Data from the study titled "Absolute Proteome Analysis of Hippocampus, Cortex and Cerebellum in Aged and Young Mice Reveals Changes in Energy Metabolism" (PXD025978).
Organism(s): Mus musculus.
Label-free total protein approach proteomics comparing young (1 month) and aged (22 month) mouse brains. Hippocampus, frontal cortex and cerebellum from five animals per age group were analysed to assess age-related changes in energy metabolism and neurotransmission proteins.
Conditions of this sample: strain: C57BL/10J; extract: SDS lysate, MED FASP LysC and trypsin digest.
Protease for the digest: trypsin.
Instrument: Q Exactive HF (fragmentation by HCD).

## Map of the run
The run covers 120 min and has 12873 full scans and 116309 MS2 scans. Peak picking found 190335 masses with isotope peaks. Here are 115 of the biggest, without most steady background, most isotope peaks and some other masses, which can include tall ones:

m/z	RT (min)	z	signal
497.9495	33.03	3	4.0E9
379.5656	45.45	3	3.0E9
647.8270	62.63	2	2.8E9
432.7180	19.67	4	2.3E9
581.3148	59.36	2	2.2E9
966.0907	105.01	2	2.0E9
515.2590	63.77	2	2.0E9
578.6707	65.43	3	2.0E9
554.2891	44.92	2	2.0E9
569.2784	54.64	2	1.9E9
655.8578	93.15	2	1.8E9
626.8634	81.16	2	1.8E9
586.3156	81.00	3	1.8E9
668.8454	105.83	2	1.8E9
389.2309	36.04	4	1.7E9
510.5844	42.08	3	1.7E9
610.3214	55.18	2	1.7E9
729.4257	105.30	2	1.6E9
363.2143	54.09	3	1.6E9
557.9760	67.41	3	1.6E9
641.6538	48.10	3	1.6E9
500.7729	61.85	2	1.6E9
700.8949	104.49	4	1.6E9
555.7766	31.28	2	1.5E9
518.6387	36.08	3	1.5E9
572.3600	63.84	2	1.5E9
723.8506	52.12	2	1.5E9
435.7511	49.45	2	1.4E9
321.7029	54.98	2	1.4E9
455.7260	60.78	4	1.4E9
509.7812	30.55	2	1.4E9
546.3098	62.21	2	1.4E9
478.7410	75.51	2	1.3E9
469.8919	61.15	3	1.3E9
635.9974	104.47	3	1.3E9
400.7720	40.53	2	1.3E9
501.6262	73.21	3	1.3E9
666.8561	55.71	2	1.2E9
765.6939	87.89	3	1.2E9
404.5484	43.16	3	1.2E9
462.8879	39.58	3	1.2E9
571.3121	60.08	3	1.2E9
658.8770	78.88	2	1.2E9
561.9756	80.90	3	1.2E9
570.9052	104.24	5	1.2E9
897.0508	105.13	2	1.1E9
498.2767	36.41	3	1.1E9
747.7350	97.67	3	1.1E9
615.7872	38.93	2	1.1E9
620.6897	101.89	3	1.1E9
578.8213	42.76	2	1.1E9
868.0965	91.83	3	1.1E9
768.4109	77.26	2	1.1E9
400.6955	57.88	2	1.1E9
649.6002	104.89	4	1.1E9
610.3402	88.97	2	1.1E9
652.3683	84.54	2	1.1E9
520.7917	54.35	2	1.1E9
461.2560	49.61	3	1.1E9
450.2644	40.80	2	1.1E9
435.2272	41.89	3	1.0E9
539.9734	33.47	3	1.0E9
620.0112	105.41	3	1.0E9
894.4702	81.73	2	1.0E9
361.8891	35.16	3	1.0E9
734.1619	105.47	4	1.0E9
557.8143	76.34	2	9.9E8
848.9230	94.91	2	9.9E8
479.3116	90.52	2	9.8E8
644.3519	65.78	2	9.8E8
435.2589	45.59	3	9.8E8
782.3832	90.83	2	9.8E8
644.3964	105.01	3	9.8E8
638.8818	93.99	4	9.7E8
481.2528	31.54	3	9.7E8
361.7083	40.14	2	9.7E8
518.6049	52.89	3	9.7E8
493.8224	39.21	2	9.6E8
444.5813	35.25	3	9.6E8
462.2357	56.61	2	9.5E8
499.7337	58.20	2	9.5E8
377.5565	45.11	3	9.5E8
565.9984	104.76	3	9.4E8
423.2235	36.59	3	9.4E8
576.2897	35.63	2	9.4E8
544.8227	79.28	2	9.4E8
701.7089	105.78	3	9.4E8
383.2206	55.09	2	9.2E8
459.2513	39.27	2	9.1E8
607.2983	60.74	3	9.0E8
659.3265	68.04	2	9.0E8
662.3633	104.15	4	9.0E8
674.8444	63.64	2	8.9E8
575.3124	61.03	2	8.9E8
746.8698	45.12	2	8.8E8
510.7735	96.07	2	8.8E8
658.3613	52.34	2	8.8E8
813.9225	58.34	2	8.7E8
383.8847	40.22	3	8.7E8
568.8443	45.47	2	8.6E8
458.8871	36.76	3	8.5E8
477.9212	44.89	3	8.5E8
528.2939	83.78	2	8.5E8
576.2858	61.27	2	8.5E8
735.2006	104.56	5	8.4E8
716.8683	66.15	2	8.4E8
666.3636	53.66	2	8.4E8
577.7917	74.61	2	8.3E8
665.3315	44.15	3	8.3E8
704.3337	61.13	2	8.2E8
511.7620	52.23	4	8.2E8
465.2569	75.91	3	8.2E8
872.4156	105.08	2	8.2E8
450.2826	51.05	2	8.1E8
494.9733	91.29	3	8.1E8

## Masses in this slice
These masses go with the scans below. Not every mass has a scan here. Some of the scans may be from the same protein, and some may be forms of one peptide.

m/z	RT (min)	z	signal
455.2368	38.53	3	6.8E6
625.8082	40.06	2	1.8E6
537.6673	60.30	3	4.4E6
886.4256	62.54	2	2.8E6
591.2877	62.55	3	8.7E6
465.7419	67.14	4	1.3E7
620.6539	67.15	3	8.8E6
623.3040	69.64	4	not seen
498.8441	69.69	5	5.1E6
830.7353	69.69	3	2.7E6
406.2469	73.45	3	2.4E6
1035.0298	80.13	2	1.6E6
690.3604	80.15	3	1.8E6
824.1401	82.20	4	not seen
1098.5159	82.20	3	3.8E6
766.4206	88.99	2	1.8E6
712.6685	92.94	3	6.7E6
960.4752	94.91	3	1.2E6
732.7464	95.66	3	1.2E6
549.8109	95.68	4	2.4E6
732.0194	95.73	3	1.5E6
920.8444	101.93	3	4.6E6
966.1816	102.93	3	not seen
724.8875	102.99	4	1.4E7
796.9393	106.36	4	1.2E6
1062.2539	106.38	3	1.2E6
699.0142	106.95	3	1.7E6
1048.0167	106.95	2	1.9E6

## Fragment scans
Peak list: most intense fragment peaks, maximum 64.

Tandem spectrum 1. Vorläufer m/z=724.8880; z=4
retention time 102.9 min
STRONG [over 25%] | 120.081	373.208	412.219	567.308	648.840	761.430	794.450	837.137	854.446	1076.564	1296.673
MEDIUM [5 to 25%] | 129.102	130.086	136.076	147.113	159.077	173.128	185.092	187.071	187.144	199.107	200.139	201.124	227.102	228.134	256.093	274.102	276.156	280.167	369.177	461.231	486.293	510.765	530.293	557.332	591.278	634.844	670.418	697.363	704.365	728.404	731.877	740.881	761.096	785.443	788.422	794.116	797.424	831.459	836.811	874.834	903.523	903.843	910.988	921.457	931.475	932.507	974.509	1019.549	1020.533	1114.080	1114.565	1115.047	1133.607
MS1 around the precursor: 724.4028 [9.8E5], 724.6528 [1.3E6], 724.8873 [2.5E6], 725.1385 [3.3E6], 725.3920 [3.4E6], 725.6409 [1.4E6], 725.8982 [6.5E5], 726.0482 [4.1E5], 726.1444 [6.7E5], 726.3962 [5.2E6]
Top hit: TLSHRNPDVLYPSLNIGSFDLAIPEK
Confidence: 99%
Protein: Alpha-1,3/1,6-mannosyltransferase ALG2 (Alg2, Q9DBE8)
Peak assignments:
y1+: 147.11
y2+: 276.16
y3+: 373.21
y4+: 486.29
y5+: 557.33
y6+: 670.42
y7+: 785.44
y8+: 932.51
y9+: 1019.55
y10+: 1076.56
b8+: 921.46
b8++: 461.23
b9+: 1020.53
b9++: 510.77
b10+: 1133.61
b10++: 567.31
b11+: 1296.67
b11++: 648.84
b12++: 697.36
b13++: 740.88
b14++: 797.42
b15++: 854.45
b16++: 910.99
y1-H2O+: 129.10
y1-NH3+: 130.09
b7-H2O+: 788.42
b13-H2O++: 731.88
b18-NH3++: 974.51
a2+: 187.14
internal LS-CO: 173.13
internal PS: 185.09
internal PE-CO: 199.11
internal LN-CO: 200.14
internal LS: 201.12
internal PE: 227.10
internal LN: 228.13
internal PSLN: 412.22
immonium F: 120.08
immonium Y: 136.08

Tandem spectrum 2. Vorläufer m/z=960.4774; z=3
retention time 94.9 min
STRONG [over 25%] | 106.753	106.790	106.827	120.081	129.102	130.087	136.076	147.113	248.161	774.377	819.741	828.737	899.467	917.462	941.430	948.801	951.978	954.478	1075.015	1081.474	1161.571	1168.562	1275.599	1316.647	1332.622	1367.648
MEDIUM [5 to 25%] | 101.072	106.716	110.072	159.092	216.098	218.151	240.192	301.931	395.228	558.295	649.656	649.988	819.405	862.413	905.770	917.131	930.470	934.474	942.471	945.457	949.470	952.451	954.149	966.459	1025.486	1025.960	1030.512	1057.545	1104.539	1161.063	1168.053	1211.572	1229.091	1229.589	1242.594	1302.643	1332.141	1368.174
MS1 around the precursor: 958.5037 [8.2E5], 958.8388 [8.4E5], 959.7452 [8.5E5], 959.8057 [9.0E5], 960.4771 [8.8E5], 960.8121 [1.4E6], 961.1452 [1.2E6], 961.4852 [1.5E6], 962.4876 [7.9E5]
Top hit: unknown

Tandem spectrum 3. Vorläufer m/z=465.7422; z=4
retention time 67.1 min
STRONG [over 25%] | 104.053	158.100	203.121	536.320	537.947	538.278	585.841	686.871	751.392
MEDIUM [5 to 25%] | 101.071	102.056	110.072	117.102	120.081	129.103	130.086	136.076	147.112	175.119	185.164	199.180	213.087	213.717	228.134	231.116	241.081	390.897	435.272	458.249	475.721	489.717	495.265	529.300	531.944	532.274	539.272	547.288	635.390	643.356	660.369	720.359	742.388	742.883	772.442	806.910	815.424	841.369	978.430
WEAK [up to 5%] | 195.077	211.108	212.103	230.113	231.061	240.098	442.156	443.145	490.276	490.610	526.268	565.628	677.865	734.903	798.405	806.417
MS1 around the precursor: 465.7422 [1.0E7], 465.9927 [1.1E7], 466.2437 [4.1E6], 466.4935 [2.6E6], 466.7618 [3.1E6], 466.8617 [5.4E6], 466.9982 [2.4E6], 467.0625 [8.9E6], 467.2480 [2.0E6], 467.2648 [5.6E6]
Top hit: MVQESDLERHVTFLR
Confidence: 99%
Protein: Alpha-1,3/1,6-mannosyltransferase ALG2 (Alg2, Q9DBE8)
Peak assignments:
y1+: 175.12
y3+: 435.27
y4+: 536.32
y5+: 635.39
y6+: 772.44
y8++: 529.30
y9++: 585.84
y9+++: 390.90
y10++: 643.36
y11++: 686.87
y11+++: 458.25
y12++: 751.39
y13++: 815.42
b2+: 231.12
y11-H2O++: 677.87
y12-H2O++: 742.39
y12-NH3++: 742.88
y13-H2O++: 806.42
y13-NH3++: 806.91
a2+: 203.12
internal VQ: 228.13
immonium Q: 101.07
immonium E: 102.06
immonium M: 104.05
immonium H: 110.07
immonium F: 120.08

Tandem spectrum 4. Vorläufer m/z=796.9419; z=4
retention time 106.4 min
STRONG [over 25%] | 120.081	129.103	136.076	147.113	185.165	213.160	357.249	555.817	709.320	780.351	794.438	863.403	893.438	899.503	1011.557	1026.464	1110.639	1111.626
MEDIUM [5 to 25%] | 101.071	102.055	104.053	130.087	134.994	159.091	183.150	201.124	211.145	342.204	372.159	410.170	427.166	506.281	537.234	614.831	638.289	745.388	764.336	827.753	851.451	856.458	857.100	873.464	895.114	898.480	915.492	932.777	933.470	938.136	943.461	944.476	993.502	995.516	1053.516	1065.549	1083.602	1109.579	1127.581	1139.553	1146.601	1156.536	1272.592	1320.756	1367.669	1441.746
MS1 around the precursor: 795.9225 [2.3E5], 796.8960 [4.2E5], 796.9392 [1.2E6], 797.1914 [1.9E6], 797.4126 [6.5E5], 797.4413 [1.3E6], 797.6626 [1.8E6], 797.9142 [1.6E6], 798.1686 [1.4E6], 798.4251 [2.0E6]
Top hit: LVEISRAQNVPLPVSTLVEFVIAATDCTAK
Confidence: 90%
Protein: Alpha-2-HS-glycoprotein (Ahsg, P29699)
Peak assignments:
y1+: 147.11
y5+: 537.23
y6+: 638.29
y7+: 709.32
y8+: 780.35
y9+: 893.44
y13+: 1367.67
b2+: 213.16
b3+: 342.20
b9+: 1011.56
b9++: 506.28
b10+: 1110.64
b10++: 555.82
b12+: 1320.76
y1-H2O+: 129.10
y1-NH3+: 130.09
y2-NH3+: 201.12
a2+: 185.17
immonium Q: 101.07
immonium E: 102.06
immonium F: 120.08

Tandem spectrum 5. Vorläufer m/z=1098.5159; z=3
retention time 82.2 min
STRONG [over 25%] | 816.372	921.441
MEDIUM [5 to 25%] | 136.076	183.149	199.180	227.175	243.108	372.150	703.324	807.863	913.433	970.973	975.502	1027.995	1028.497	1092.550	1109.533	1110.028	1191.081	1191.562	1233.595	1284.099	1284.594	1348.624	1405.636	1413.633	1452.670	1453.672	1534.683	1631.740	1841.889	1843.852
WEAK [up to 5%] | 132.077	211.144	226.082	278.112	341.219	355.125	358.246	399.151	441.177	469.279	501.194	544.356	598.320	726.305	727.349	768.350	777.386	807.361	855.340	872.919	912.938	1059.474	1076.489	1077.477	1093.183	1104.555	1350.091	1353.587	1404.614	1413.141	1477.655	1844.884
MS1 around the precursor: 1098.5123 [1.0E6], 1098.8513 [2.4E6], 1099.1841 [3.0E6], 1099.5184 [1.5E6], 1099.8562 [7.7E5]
Top hit: LLNQEEGEYYNVPIPEGDEEGNMELRQK
Confidence: 99%
Protein: Protein kinase C (Prkca, Q4VA93)
Peak assignments:
y4+: 544.36
y8+: 975.50
y9+: 1104.56
y10+: 1233.60
y11+: 1348.62
y12+: 1405.64
y12++: 703.32
y13+: 1534.68
y14+: 1631.74
y14++: 816.37
y15++: 872.92
y16+: 1841.89
y16++: 921.44
y17++: 970.97
y18++: 1028.00
y19++: 1109.53
y20++: 1191.08
y22++: 1284.10
y24++: 1413.14
b2+: 227.18
b3+: 341.22
b4+: 469.28
b5+: 598.32
b8+: 913.43
b9+: 1076.49
b11+: 1353.59
b12+: 1452.67
y14-H2O++: 807.36
y14-NH3++: 807.86
y16-NH3++: 912.94
y24-NH3++: 1404.61
b9-NH3+: 1059.47
a2+: 199.18
internal PI-CO: 183.15
internal PI: 211.14
internal NQ: 243.11
internal YN: 278.11
internal NQE: 372.15
internal PEGD: 399.15
internal YYN: 441.18
internal NQEE: 501.19
immonium Y: 136.08
y18++ iso1: 1028.50
y19++ iso1: 1110.03
y22++ iso1: 1284.59
y24++ iso1: 1413.63
b12+ iso1: 1453.67

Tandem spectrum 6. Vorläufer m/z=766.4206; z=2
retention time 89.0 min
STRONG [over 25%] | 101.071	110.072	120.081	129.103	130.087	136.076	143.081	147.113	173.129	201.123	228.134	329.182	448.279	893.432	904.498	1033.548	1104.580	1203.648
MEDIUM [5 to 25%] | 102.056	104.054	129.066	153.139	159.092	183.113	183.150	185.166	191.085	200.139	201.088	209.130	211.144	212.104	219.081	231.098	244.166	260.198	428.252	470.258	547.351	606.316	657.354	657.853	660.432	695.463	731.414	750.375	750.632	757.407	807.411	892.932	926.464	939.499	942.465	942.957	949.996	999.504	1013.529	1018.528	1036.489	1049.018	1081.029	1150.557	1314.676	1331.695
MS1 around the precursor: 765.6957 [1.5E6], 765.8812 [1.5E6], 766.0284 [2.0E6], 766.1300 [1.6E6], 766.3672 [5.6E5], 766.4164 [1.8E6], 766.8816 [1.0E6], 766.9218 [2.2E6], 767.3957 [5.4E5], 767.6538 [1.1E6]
Top hit: SLQVAEDELVSTLK
Confidence: 90%
Protein: Ubiquitin-like protein 4A (Ubl4a, P21126)
Peak assignments:
y1+: 147.11
y2+: 260.20
y4+: 448.28
y5+: 547.35
y6+: 660.43
y8+: 904.50
y9+: 1033.55
y10+: 1104.58
y11+: 1203.65
y12+: 1331.70
b2+: 201.12
b3+: 329.18
b4+: 428.25
y1-H2O+: 129.10
y1-NH3+: 130.09
y12-NH3+: 1314.68
y12-H2O++: 657.35
y12-NH3++: 657.85
b2-H2O+: 183.11
a2+: 173.13
precursor-H2O++: 757.41
internal QV-CO: 200.14
internal AE: 201.09
internal QV: 228.13
immonium Q: 101.07
immonium E: 102.06

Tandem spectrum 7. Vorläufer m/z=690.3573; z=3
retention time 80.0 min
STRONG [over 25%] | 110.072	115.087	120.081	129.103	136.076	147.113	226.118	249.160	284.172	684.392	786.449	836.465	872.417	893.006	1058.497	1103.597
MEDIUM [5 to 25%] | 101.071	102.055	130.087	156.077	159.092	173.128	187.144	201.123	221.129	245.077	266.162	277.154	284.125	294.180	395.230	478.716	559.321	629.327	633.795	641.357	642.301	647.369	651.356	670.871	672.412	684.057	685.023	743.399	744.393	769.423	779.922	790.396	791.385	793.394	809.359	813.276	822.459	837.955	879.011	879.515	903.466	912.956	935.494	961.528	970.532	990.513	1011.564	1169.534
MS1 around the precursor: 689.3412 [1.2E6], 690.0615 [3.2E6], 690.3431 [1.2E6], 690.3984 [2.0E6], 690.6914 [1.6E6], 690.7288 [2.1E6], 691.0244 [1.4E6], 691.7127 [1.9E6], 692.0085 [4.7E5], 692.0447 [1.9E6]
Top hit: TIRSTLNPQWNESFTFK
Confidence: 99%
Protein: Protein kinase C (Prkca, Q4VA93)
Peak assignments:
y1+: 147.11
y2+: 294.18
y3+: 395.23
y5+: 629.33
y7+: 872.42
y8+: 1058.50
y10++: 642.30
b5+: 559.32
b6+: 672.41
b7+: 786.45
b9+: 1011.56
y1-H2O+: 129.10
y1-NH3+: 130.09
y2-NH3+: 277.15
y9-NH3+: 1169.53
y10-NH3++: 633.80
b4-NH3++: 221.13
b7-NH3+: 769.42
a2+: 187.14
immonium Q: 101.07
immonium E: 102.06
immonium F: 120.08
immonium W: 159.09

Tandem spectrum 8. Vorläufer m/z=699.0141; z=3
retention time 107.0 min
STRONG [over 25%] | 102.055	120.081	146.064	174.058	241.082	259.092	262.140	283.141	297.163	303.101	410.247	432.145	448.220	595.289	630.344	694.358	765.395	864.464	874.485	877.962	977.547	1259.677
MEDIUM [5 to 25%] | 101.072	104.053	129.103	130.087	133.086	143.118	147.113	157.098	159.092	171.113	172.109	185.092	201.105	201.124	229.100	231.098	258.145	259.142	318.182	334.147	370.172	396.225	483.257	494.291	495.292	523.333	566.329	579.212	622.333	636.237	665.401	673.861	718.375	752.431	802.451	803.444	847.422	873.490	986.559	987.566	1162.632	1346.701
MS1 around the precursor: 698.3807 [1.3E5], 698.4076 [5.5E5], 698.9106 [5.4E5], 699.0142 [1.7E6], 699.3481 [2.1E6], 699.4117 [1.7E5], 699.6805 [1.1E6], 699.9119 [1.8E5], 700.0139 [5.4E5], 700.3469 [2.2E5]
Top hit: [+42.0106]-MEEFGISPGQLVAVFWDK
Confidence: 99%
Protein: Anamorsin (Ciapin1, Q8WTY4)
Peak assignments:
y1+: 147.11
y2+: 262.14
y3+: 448.22
y4+: 595.29
y5+: 694.36
y6+: 765.40
y7+: 864.46
y8+: 977.55
y10+: 1162.63
y11+: 1259.68
y11++: 630.34
y12+: 1346.70
y12++: 673.86
b1+: 174.06
b2+: 303.10
b3+: 432.15
b4+: 579.21
b5+: 636.24
y1-H2O+: 129.10
y1-NH3+: 130.09
a1+: 146.06
internal GI-CO: 143.12
internal SP-CO: 157.10
internal GI: 171.11
internal SP: 185.09
internal IS: 201.12
internal EE-CO: 231.10
internal EE-H2O: 241.08
internal GIS: 258.15
internal EE: 259.09
internal PGQ: 283.14
internal FGI: 318.18
internal SPGQ: 370.17
internal PGQL: 396.23
internal PGQLV: 495.29
internal PGQLVA: 566.33
immonium Q: 101.07
immonium E: 102.06
immonium M: 104.05
immonium F: 120.08
immonium W: 159.09

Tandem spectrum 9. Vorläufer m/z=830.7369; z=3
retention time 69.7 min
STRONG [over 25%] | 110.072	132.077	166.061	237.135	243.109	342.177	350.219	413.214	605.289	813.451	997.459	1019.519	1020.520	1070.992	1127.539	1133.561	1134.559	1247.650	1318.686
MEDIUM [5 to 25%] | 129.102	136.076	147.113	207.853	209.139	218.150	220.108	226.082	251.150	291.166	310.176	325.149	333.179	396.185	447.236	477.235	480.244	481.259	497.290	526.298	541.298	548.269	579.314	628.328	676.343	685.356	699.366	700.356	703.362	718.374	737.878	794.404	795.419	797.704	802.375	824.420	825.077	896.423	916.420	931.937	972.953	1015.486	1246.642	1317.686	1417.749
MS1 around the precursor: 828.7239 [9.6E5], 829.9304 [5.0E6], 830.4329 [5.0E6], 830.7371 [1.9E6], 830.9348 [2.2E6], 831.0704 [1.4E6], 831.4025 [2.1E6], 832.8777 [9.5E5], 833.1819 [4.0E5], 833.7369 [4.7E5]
Top hit: VHLFMAGGYDDRIPENVEHYK
Confidence: 99%
Protein: Alpha-1,3/1,6-mannosyltransferase ALG2 (Alg2, Q9DBE8)
Peak assignments:
y1+: 147.11
y2+: 310.18
y3+: 447.24
y8+: 1015.49
y11++: 700.36
y15++: 896.42
y16++: 931.94
y17++: 997.46
y18++: 1070.99
y19++: 1127.54
b2+: 237.14
b3+: 350.22
b4+: 497.29
b5+: 628.33
b6+: 699.37
y1-H2O+: 129.10
a2+: 209.14
immonium H: 110.07
immonium Y: 136.08

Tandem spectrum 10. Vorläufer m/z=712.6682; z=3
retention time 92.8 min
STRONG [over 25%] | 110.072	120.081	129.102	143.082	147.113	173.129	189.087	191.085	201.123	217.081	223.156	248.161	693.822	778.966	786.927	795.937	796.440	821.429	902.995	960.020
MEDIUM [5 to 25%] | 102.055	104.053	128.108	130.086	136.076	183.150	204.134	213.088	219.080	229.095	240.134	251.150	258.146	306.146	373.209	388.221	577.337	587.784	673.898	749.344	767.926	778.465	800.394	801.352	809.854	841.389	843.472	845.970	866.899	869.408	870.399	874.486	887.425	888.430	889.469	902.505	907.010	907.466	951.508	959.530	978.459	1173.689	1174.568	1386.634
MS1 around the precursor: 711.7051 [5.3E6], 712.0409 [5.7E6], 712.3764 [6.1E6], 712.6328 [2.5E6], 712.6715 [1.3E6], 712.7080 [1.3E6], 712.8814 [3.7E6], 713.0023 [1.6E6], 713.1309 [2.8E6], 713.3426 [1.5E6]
Top hit: VTGFLCEPDPVHFSEAMEK
Confidence: 90%
Protein: Alpha-1,3/1,6-mannosyltransferase ALG2 (Alg2, Q9DBE8)
Peak assignments:
y1+: 147.11
y7+: 841.39
y10+: 1174.57
y10++: 587.78
y12+: 1386.63
y12++: 693.82
y14++: 809.85
b2+: 201.12
b3+: 258.15
y1-H2O+: 129.10
y1-NH3+: 130.09
y13-H2O++: 749.34
b3-H2O+: 240.13
a2+: 173.13
internal TGF: 306.15
immonium E: 102.06
immonium M: 104.05
immonium H: 110.07
immonium F: 120.08

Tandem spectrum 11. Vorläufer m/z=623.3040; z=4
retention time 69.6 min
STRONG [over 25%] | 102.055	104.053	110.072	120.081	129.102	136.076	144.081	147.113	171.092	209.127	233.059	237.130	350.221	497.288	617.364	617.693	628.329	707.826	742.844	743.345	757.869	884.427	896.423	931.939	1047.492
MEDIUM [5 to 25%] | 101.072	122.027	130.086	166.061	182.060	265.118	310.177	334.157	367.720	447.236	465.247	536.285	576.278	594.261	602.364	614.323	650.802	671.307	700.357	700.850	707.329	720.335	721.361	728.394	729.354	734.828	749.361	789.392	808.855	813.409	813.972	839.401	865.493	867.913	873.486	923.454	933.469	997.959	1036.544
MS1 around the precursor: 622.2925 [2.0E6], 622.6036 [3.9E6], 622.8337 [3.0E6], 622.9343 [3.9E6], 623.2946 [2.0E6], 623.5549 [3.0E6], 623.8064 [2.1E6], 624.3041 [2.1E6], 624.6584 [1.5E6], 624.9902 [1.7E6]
The same neutral mass as scan 9, in a different charge state and at about the same time. Shared peaks include that scan's b4+, b5+, y1+, y2+, y3+, y11++, y15++ and y16++.
Top hit: VHLFMAGGYDDRIPENVEHYK
Confidence: 99%
Protein: Alpha-1,3/1,6-mannosyltransferase ALG2 (Alg2, Q9DBE8)
Peak assignments:
y1+: 147.11
y2+: 310.18
y3+: 447.24
y4+: 576.28
y6+: 789.39
y11++: 700.36
y12++: 757.87
y13++: 839.40
y14++: 867.91
y15++: 896.42
y16++: 931.94
b3+: 350.22
b4+: 497.29
b5+: 628.33
b8+: 813.41
y1-H2O+: 129.10
y1-NH3+: 130.09
y12-NH3++: 749.36
b13-H2O++: 729.35
immonium E: 102.06
immonium M: 104.05
immonium H: 110.07
immonium F: 120.08
immonium Y: 136.08

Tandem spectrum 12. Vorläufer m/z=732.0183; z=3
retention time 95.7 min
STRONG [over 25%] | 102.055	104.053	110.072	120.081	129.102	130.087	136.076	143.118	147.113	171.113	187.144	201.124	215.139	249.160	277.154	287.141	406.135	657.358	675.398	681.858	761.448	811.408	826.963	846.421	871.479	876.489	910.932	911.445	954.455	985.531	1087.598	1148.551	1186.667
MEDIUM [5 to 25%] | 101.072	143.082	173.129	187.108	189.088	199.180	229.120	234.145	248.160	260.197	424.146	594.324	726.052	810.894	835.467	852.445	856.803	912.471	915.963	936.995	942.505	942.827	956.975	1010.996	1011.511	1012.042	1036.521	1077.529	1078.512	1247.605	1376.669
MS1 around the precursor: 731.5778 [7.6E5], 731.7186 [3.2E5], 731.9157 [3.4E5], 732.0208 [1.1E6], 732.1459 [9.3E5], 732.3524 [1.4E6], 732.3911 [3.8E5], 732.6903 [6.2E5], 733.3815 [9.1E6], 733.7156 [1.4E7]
Top hit: [+42.0106]-MLSEAEEPREVATDVFNSK
Confidence: 99%
Protein: Tumor necrosis factor alpha-induced protein 8 (Tnfaip8, Q921Z5)
Peak assignments:
y1+: 147.11
y2+: 234.15
y5+: 594.32
y12++: 681.86
y14++: 810.89
y15++: 846.42
y16++: 910.93
y17++: 954.46
y18++: 1011.00
b2+: 287.14
y1-H2O+: 129.10
y1-NH3+: 130.09
immonium E: 102.06
immonium M: 104.05
immonium F: 120.08

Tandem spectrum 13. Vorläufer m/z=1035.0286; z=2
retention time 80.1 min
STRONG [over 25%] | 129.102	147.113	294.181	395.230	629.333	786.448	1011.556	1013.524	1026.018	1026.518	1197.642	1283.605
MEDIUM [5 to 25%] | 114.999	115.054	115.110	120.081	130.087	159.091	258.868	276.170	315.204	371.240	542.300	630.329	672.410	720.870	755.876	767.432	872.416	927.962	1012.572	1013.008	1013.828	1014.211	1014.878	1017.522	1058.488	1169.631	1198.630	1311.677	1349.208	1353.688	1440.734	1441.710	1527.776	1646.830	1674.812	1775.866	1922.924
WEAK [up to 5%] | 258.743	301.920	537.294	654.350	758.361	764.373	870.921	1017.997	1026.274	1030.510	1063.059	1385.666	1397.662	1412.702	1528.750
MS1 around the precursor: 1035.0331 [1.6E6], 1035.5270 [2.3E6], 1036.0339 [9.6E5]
Same neutral mass as scan 7, in a different charge state and at about the same time. Recurring here: that scan's b7+, b9+, y1+, y2+, y3+, y5+, y7+ and y8+.
Top hit: TIRSTLNPQWNESFTFK
Confidence: 99%
Protein: Protein kinase C (Prkca, Q4VA93)
Peak assignments:
y1+: 147.11
y2+: 294.18
y3+: 395.23
y4+: 542.30
y5+: 629.33
y6+: 758.36
y7+: 872.42
y8+: 1058.49
y10+: 1283.61
y11+: 1397.66
y12++: 755.88
y15++: 927.96
b3+: 371.24
b6+: 672.41
b7+: 786.45
b9+: 1011.56
b10+: 1197.64
b11+: 1311.68
b12+: 1440.73
b12++: 720.87
b13+: 1527.78
b13++: 764.37
b14+: 1674.81
b15+: 1775.87
b16+: 1922.92
y1-H2O+: 129.10
y1-NH3+: 130.09
y2-H2O+: 276.17
a14+: 1646.83
precursor-H2O++: 1026.02
precursor-NH3++: 1026.52
immonium F: 120.08
immonium W: 159.09

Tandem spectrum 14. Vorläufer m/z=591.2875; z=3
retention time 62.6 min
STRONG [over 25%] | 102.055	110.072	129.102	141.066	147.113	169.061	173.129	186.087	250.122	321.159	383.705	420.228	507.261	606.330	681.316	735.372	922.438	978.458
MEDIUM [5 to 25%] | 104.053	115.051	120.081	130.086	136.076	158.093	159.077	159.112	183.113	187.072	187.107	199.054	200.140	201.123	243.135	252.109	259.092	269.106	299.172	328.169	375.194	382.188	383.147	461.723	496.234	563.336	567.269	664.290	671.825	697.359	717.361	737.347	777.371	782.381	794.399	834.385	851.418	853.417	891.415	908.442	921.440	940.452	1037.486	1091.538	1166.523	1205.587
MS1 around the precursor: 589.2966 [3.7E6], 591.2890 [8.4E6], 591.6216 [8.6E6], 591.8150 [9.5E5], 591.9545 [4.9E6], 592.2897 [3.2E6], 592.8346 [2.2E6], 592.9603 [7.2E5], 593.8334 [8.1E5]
Top hit: ANLMHNLGGEEVSVACK
Confidence: 99%
Protein: Alpha-2-HS-glycoprotein (Ahsg, P29699)
Peak assignments:
y1+: 147.11
y2+: 250.12
y3+: 321.16
y4+: 420.23
y5+: 507.26
y6+: 606.33
y7+: 735.37
y9+: 921.44
y10+: 978.46
y11+: 1091.54
y12+: 1205.59
y13++: 671.83
y14++: 737.35
b2+: 186.09
b3+: 299.17
b5+: 567.27
b6+: 681.32
b7+: 794.40
b8+: 851.42
b9+: 908.44
b10+: 1037.49
b11+: 1166.52
y1-H2O+: 129.10
y1-NH3+: 130.09
y7-H2O+: 717.36
b2-NH3+: 169.06
b6-NH3+: 664.29
b7-NH3+: 777.37
b9-NH3+: 891.42
a2+: 158.09
internal GG: 115.05
internal GE-CO: 159.08
internal VS-CO: 159.11
internal GE: 187.07
internal VS: 187.11
internal HN: 252.11
internal EE: 259.09
internal MH: 269.11
internal LMH: 382.19
internal MHN: 383.15
internal NLMH: 496.23
immonium E: 102.06
immonium M: 104.05
immonium H: 110.07

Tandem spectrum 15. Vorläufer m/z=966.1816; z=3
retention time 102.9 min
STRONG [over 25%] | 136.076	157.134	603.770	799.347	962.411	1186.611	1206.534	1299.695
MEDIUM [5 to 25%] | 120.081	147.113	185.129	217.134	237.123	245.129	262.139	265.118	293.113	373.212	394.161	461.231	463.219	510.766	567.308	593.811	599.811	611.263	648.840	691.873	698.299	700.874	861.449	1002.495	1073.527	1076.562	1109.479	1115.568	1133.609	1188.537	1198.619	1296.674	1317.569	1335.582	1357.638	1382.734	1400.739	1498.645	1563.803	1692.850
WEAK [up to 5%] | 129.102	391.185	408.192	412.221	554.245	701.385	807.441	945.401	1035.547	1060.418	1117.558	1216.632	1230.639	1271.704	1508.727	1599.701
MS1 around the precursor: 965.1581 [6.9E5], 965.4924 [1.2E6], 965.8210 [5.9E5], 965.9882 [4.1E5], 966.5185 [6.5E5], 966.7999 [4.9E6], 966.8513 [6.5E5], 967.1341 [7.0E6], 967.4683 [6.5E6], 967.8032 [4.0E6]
The same neutral mass as scan 1, in a different charge state and at about the same time. Shared peaks include that scan's b9++, b10+, b10++, b11+, b11++, y1+, y3+ and y10+.
Top hit: TLSHRNPDVLYPSLNIGSFDLAIPEK
Confidence: 90%
Protein: Alpha-1,3/1,6-mannosyltransferase ALG2 (Alg2, Q9DBE8)
Peak assignments:
y1+: 147.11
y3+: 373.21
y10+: 1076.56
b8++: 461.23
b9++: 510.77
b10+: 1133.61
b10++: 567.31
b11+: 1296.67
b11++: 648.84
y1-H2O+: 129.10
immonium F: 120.08
immonium Y: 136.08
Apparently also in the isolation window: AIYDIERPDLITYEPFYTSGYEDK (3+, m/z 966.80): b2+ 185.13, y2+ 262.14, y3+ 391.19, b4+ 463.22, y4+ 554.25, y6+ 698.30, y7+ 799.35, b7+ 861.45, y8+ 962.41, b9+ 1073.53, y9+ 1109.48, b10+ 1186.61, y10+ 1206.53, b11+ 1299.70, y11+ 1335.58, b12+ 1400.74, y12+ 1498.65, b13+ 1563.80, b14+ 1692.85

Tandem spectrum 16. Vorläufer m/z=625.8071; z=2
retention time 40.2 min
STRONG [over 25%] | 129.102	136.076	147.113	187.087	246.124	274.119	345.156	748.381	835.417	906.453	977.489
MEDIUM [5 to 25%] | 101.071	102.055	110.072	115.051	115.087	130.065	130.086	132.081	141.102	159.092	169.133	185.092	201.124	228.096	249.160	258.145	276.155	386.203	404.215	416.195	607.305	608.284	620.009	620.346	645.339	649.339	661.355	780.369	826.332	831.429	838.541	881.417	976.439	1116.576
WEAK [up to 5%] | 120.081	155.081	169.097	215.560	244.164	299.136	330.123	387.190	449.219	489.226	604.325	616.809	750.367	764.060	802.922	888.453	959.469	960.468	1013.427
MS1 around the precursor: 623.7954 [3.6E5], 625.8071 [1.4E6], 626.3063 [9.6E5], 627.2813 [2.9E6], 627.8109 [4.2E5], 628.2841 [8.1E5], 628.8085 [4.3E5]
Top hit: SWAASSGSLQEK
Confidence: 99%
Protein: Solute carrier family 4 (anion exchanger), member 4 (Slc4a4, A0A571BE55)
Peak assignments:
y1+: 147.11
y2+: 276.16
y3+: 404.22
y5+: 604.33
y6+: 661.36
y7+: 748.38
y8+: 835.42
y9+: 906.45
y10+: 977.49
b2+: 274.12
b3+: 345.16
b4+: 416.20
y1-H2O+: 129.10
y1-NH3+: 130.09
y2-H2O+: 258.15
y3-H2O+: 386.20
y3-NH3+: 387.19
y10-NH3+: 960.47
a2+: 246.12
internal SL: 201.12
immonium Q: 101.07
immonium E: 102.06
immonium W: 159.09

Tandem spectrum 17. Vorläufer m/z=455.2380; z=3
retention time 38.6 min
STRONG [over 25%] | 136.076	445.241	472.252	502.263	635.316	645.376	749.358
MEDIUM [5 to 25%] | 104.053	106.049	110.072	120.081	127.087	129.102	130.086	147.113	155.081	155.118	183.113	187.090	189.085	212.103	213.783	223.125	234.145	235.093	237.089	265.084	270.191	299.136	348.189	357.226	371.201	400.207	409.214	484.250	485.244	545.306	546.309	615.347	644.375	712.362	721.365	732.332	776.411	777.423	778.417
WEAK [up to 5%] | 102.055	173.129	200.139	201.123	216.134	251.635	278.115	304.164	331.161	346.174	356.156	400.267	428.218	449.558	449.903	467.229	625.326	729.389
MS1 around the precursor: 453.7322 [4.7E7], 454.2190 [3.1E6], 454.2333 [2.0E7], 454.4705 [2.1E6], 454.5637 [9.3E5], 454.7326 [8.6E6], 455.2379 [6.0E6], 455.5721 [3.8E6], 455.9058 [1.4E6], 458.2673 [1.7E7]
Top hit: RLSDYNIGPNSK
Confidence: 99%
Protein: Ubiquitin-like protein 4A (Ubl4a, P21126)
Peak assignments:
y1+: 147.11
y2+: 234.15
y3+: 348.19
y4+: 445.24
y4++: 223.13
y5+: 502.26
y5++: 251.64
y6+: 615.35
y7+: 729.39
b2+: 270.19
b3+: 357.23
b4+: 472.25
b5+: 635.32
b6+: 749.36
y1-H2O+: 129.10
y1-NH3+: 130.09
y2-H2O+: 216.13
y3-NH3+: 331.16
y4-NH3+: 428.22
y5-H2O+: 484.25
y7-NH3+: 712.36
b2-NH3++: 127.09
b6-NH3+: 732.33
a6+: 721.37
precursor-NH3+++: 449.56
internal GP: 155.08
internal LS-CO: 173.13
internal LS-H2O: 183.11
internal LS: 201.12
internal PN: 212.10
internal YN: 278.12
internal PNS: 299.14
internal GPNS: 356.16
immonium Y: 136.08

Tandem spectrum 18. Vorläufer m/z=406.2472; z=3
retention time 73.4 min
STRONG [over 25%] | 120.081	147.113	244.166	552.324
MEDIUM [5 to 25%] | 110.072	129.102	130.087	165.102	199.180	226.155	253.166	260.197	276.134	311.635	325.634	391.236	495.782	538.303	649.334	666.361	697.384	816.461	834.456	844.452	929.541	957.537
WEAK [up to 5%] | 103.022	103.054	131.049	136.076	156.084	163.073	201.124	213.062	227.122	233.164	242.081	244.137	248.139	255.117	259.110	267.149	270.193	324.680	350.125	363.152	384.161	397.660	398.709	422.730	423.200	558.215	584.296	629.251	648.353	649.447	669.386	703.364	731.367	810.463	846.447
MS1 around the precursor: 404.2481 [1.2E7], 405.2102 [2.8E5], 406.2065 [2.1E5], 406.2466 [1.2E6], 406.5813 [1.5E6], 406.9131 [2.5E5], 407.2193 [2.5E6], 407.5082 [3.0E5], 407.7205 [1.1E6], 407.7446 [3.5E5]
Top hit: ILRPGGCLFLK
Confidence: 99%
Protein: Anamorsin (Ciapin1, Q8WTY4)
Peak assignments:
y1+: 147.11
y2+: 260.20
y8+: 834.46
y9++: 495.78
y10++: 552.32
b7+: 697.38
b8+: 810.46
b9+: 957.54
y1-H2O+: 129.10
y1-NH3+: 130.09
a2+: 199.18
a7+: 669.39
a9+: 929.54
internal LR: 270.19
immonium F: 120.08

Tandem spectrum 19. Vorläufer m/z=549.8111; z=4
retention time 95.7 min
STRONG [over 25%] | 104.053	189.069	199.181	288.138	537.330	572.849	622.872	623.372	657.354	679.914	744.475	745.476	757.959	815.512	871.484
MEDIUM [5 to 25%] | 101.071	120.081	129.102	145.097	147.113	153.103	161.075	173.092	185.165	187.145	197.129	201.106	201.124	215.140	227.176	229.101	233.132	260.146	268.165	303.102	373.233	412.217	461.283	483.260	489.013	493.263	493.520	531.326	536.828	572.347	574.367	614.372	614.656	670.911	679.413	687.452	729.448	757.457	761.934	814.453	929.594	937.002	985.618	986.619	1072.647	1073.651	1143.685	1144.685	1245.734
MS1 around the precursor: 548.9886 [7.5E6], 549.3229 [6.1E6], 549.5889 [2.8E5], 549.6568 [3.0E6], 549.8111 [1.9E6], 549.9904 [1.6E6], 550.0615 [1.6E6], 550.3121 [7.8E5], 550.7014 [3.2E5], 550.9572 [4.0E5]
Top hit: LLPMNDQIRELQTIIRDK
Confidence: 90%
Protein: Uracil phosphoribosyltransferase homolog (Uprt, B1AVZ0)
Peak assignments:
y1+: 147.11
y4+: 531.33
y6++: 373.23
y13++: 814.45
y14++: 871.48
y15++: 937.00
y16+++: 657.35
b2+: 227.18
y1-H2O+: 129.10
a2+: 199.18
immonium Q: 101.07
immonium M: 104.05
Apparently also in the isolation window: MGVITASGLAGLLSARK (3+, m/z 548.99): b2+ 189.07, b3+ 288.14, y4+ 461.28, y5+ 574.37, y6+ 687.45, y7+ 744.48, y8+ 815.51, y10+ 985.62, y11+ 1072.65, y12+ 1143.69

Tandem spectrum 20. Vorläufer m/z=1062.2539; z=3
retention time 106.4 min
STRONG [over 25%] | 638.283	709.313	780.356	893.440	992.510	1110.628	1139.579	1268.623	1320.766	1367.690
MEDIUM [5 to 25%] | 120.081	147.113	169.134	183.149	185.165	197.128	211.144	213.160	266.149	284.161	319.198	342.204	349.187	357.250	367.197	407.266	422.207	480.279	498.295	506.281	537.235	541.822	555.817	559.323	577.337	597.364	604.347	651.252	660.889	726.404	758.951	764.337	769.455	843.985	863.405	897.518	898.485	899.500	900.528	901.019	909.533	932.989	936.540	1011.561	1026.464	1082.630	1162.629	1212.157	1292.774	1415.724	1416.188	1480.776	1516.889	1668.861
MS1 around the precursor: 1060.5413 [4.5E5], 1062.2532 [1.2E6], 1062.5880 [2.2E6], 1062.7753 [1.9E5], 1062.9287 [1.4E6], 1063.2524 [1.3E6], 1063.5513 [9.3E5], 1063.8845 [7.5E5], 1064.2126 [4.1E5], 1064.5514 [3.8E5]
The same neutral mass as scan 4, at another charge and at about the same time. The peaks in common include that scan's b12+, y1+, y5+, y6+, y7+, y8+, y9+ and y13+.
Top hit: LVEISRAQNVPLPVSTLVEFVIAATDCTAK
Confidence: 99%
Protein: Alpha-2-HS-glycoprotein (Ahsg, P29699)
Peak assignments:
y1+: 147.11
y3+: 319.20
y4+: 422.21
y5+: 537.24
y6+: 638.28
y7+: 709.31
y8+: 780.36
y9+: 893.44
y10+: 992.51
y11+: 1139.58
y12+: 1268.62
y13+: 1367.69
y14+: 1480.78
y16+: 1668.86
y18++: 932.99
b2+: 213.16
b3+: 342.20
b7+: 769.46
b8+: 897.52
b9+: 1011.56
b9++: 506.28
b10+: 1110.63
b10++: 555.82
b11++: 604.35
b12+: 1320.77
b12++: 660.89
b14+: 1516.89
b14++: 758.95
b17++: 909.53
b16-H2O++: 843.99
b17-H2O++: 900.53
b17-NH3++: 901.02
a2+: 185.17
a10+: 1082.63
a12+: 1292.77
internal VP-CO: 169.13
internal PL-CO: 183.15
internal VP: 197.13
internal PL: 211.14
internal PVS-H2O: 266.15
internal PVS: 284.16
internal VPLP: 407.27
internal PVSTL: 498.30
internal PVSTLV: 597.36
immonium F: 120.08

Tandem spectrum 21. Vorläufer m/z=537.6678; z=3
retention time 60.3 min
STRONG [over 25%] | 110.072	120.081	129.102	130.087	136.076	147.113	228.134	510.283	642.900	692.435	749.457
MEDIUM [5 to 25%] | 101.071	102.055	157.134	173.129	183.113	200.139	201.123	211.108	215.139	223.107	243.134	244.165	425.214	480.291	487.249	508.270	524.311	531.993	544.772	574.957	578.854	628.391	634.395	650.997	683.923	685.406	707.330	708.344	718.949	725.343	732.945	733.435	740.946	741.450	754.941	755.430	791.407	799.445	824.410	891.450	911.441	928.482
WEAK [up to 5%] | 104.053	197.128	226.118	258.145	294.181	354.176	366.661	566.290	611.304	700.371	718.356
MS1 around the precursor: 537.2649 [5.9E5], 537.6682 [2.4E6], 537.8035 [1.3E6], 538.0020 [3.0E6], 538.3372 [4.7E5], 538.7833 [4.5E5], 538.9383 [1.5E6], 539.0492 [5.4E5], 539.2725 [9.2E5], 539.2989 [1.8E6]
Top hit: LNVPVRQQRLLFK
Confidence: 90%
Protein: Ubiquitin-like protein 4A (Ubl4a, P21126)
Peak assignments:
y1+: 147.11
y2+: 294.18
y10++: 642.90
y11++: 692.44
y12++: 749.46
b2+: 228.13
b12++: 732.95
y1-H2O+: 129.10
y1-NH3+: 130.09
y11-NH3++: 683.92
y12-NH3++: 740.95
b2-NH3+: 211.11
a2+: 200.14
precursor-NH3+++: 531.99
internal VP: 197.13
immonium Q: 101.07
immonium F: 120.08
y12-NH3++ iso1: 741.45

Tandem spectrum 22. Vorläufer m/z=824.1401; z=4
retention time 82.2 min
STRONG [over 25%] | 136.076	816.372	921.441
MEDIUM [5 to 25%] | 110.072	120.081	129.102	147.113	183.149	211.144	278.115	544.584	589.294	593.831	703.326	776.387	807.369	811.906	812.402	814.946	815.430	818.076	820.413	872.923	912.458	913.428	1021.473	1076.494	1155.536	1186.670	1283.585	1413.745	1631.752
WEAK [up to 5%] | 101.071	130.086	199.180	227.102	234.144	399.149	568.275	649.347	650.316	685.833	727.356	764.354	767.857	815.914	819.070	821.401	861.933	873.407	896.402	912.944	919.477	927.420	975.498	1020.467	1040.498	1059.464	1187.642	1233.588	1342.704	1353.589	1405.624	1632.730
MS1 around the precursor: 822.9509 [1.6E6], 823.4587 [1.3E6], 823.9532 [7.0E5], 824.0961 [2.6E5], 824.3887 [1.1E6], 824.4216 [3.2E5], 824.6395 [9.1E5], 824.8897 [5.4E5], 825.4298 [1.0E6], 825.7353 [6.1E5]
Same neutral mass as scan 5, at another charge and at about the same time. Recurring here: scan 5's y8+, y10+, y12+, y12++, y14+, y14++, y15++ and y16++.
Top hit: LLNQEEGEYYNVPIPEGDEEGNMELRQK
Confidence: 90%
Protein: Protein kinase C (Prkca, Q4VA93)
Peak assignments:
y1+: 147.11
y8+: 975.50
y10+: 1233.59
y12+: 1405.62
y12++: 703.33
y13++: 767.86
y14+: 1631.75
y14++: 816.37
y14+++: 544.58
y15++: 872.92
y16++: 921.44
b6+: 727.36
b8+: 913.43
b9+: 1076.49
b11+: 1353.59
y1-H2O+: 129.10
y1-NH3+: 130.09
y14-H2O++: 807.37
b8-NH3+: 896.40
b9-NH3+: 1059.46
a2+: 199.18
internal PI-CO: 183.15
internal PI: 211.14
internal PE: 227.10
internal YN: 278.12
internal PEGD: 399.15
immonium Q: 101.07
immonium Y: 136.08

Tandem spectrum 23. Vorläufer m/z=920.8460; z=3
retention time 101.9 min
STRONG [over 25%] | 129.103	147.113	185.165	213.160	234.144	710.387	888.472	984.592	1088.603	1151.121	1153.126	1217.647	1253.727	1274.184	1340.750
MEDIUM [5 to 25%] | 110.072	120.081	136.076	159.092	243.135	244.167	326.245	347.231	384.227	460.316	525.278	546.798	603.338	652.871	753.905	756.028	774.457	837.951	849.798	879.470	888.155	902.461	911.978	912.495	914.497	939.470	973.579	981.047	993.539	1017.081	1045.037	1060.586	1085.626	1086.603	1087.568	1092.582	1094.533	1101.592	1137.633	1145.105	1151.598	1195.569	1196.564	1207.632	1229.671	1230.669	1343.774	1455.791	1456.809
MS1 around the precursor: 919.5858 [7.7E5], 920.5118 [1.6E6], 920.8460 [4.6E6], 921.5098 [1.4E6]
Top hit: VLLEEGSAHRLVDSPATPIWQLISK via the M+1 peak
Confidence: 99%
Protein: Ubiquitin-like protein 4A (Ubl4a, P21126)
Peak assignments:
y1+: 147.11
y2+: 234.14
y3+: 347.23
y4+: 460.32
y6+: 774.46
y8+: 984.59
y9+: 1085.63
y11+: 1253.73
y12+: 1340.75
y13+: 1455.79
y17++: 981.05
y20++: 1088.60
y21++: 1153.13
y22++: 1217.65
y23++: 1274.18
y23+++: 849.80
b2+: 213.16
b3+: 326.25
b10+: 1092.58
b10++: 546.80
b11++: 603.34
b12++: 652.87
b13++: 710.39
b14++: 753.91
b16++: 837.95
b17++: 888.47
b19++: 993.54
y1-H2O+: 129.10
b17-H2O++: 879.47
a2+: 185.17
precursor-H2O+++: 914.50
internal LE: 243.14
immonium H: 110.07
immonium W: 159.09

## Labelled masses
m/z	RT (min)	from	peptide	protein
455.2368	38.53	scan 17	RLSDYNIGPNSK	Ubl4a
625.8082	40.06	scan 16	SWAASSGSLQEK	Slc4a4
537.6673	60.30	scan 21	LNVPVRQQRLLFK	Ubl4a
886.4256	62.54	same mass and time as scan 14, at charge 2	ANLMHNLGGEEVSVACK	Ahsg
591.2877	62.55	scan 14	ANLMHNLGGEEVSVACK	Ahsg
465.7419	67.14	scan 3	MVQESDLERHVTFLR	Alg2
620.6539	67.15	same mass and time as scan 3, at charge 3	MVQESDLERHVTFLR	Alg2
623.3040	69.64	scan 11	VHLFMAGGYDDRIPENVEHYK	Alg2
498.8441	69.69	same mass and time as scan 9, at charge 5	VHLFMAGGYDDRIPENVEHYK	Alg2
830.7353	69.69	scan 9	VHLFMAGGYDDRIPENVEHYK	Alg2
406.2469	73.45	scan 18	ILRPGGCLFLK	Ciapin1
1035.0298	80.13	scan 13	TIRSTLNPQWNESFTFK	Prkca
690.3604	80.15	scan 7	TIRSTLNPQWNESFTFK	Prkca
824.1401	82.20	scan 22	LLNQEEGEYYNVPIPEGDEEGNMELRQK	Prkca
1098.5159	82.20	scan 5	LLNQEEGEYYNVPIPEGDEEGNMELRQK	Prkca
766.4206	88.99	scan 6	SLQVAEDELVSTLK	Ubl4a
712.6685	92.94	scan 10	VTGFLCEPDPVHFSEAMEK	Alg2
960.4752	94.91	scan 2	unknown	-
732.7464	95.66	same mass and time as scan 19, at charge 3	LLPMNDQIRELQTIIRDK	Uprt
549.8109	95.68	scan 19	LLPMNDQIRELQTIIRDK	Uprt
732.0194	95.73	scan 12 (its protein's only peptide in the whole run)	[+42.0106]-MLSEAEEPREVATDVFNSK	Tnfaip8 (rests on one peptide)
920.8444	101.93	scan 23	VLLEEGSAHRLVDSPATPIWQLISK via the M+1 peak	Ubl4a
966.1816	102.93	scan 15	TLSHRNPDVLYPSLNIGSFDLAIPEK	Alg2
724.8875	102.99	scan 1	TLSHRNPDVLYPSLNIGSFDLAIPEK	Alg2
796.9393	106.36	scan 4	LVEISRAQNVPLPVSTLVEFVIAATDCTAK	Ahsg
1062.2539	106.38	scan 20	LVEISRAQNVPLPVSTLVEFVIAATDCTAK	Ahsg
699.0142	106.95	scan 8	[+42.0106]-MEEFGISPGQLVAVFWDK	Ciapin1
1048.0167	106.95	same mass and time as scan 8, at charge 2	[+42.0106]-MEEFGISPGQLVAVFWDK	Ciapin1

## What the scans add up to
- Scans 1, 3, 9, 10, 11 and 15: 4 peptides of Alpha-1,3/1,6-mannosyltransferase ALG2 (Alg2, Q9DBE8). These scans cover residues 190-215, 262-282, 287-301 and 357-375 of its 415 residues.
- Scans 4, 14 and 20: 2 peptides of Alpha-2-HS-glycoprotein (Ahsg, P29699). These scans cover residues 182-211 and 232-248 of its 345 residues.
- Scans 5, 7, 13 and 22: 2 peptides of Protein kinase C (Prkca, Q4VA93). These scans cover residues 214-230 and 277-304 of its 672 residues.
- Scans 6, 17, 21 and 23: 4 peptides of Ubiquitin-like protein 4A (Ubl4a, P21126). These scans cover residues 14-27, 34-46, 55-66 and 77-101 of its 157 residues.
- Scans 8 and 18: 2 peptides of Anamorsin (Ciapin1, Q8WTY4). These scans cover residues 1-18 and 86-96 of its 309 residues.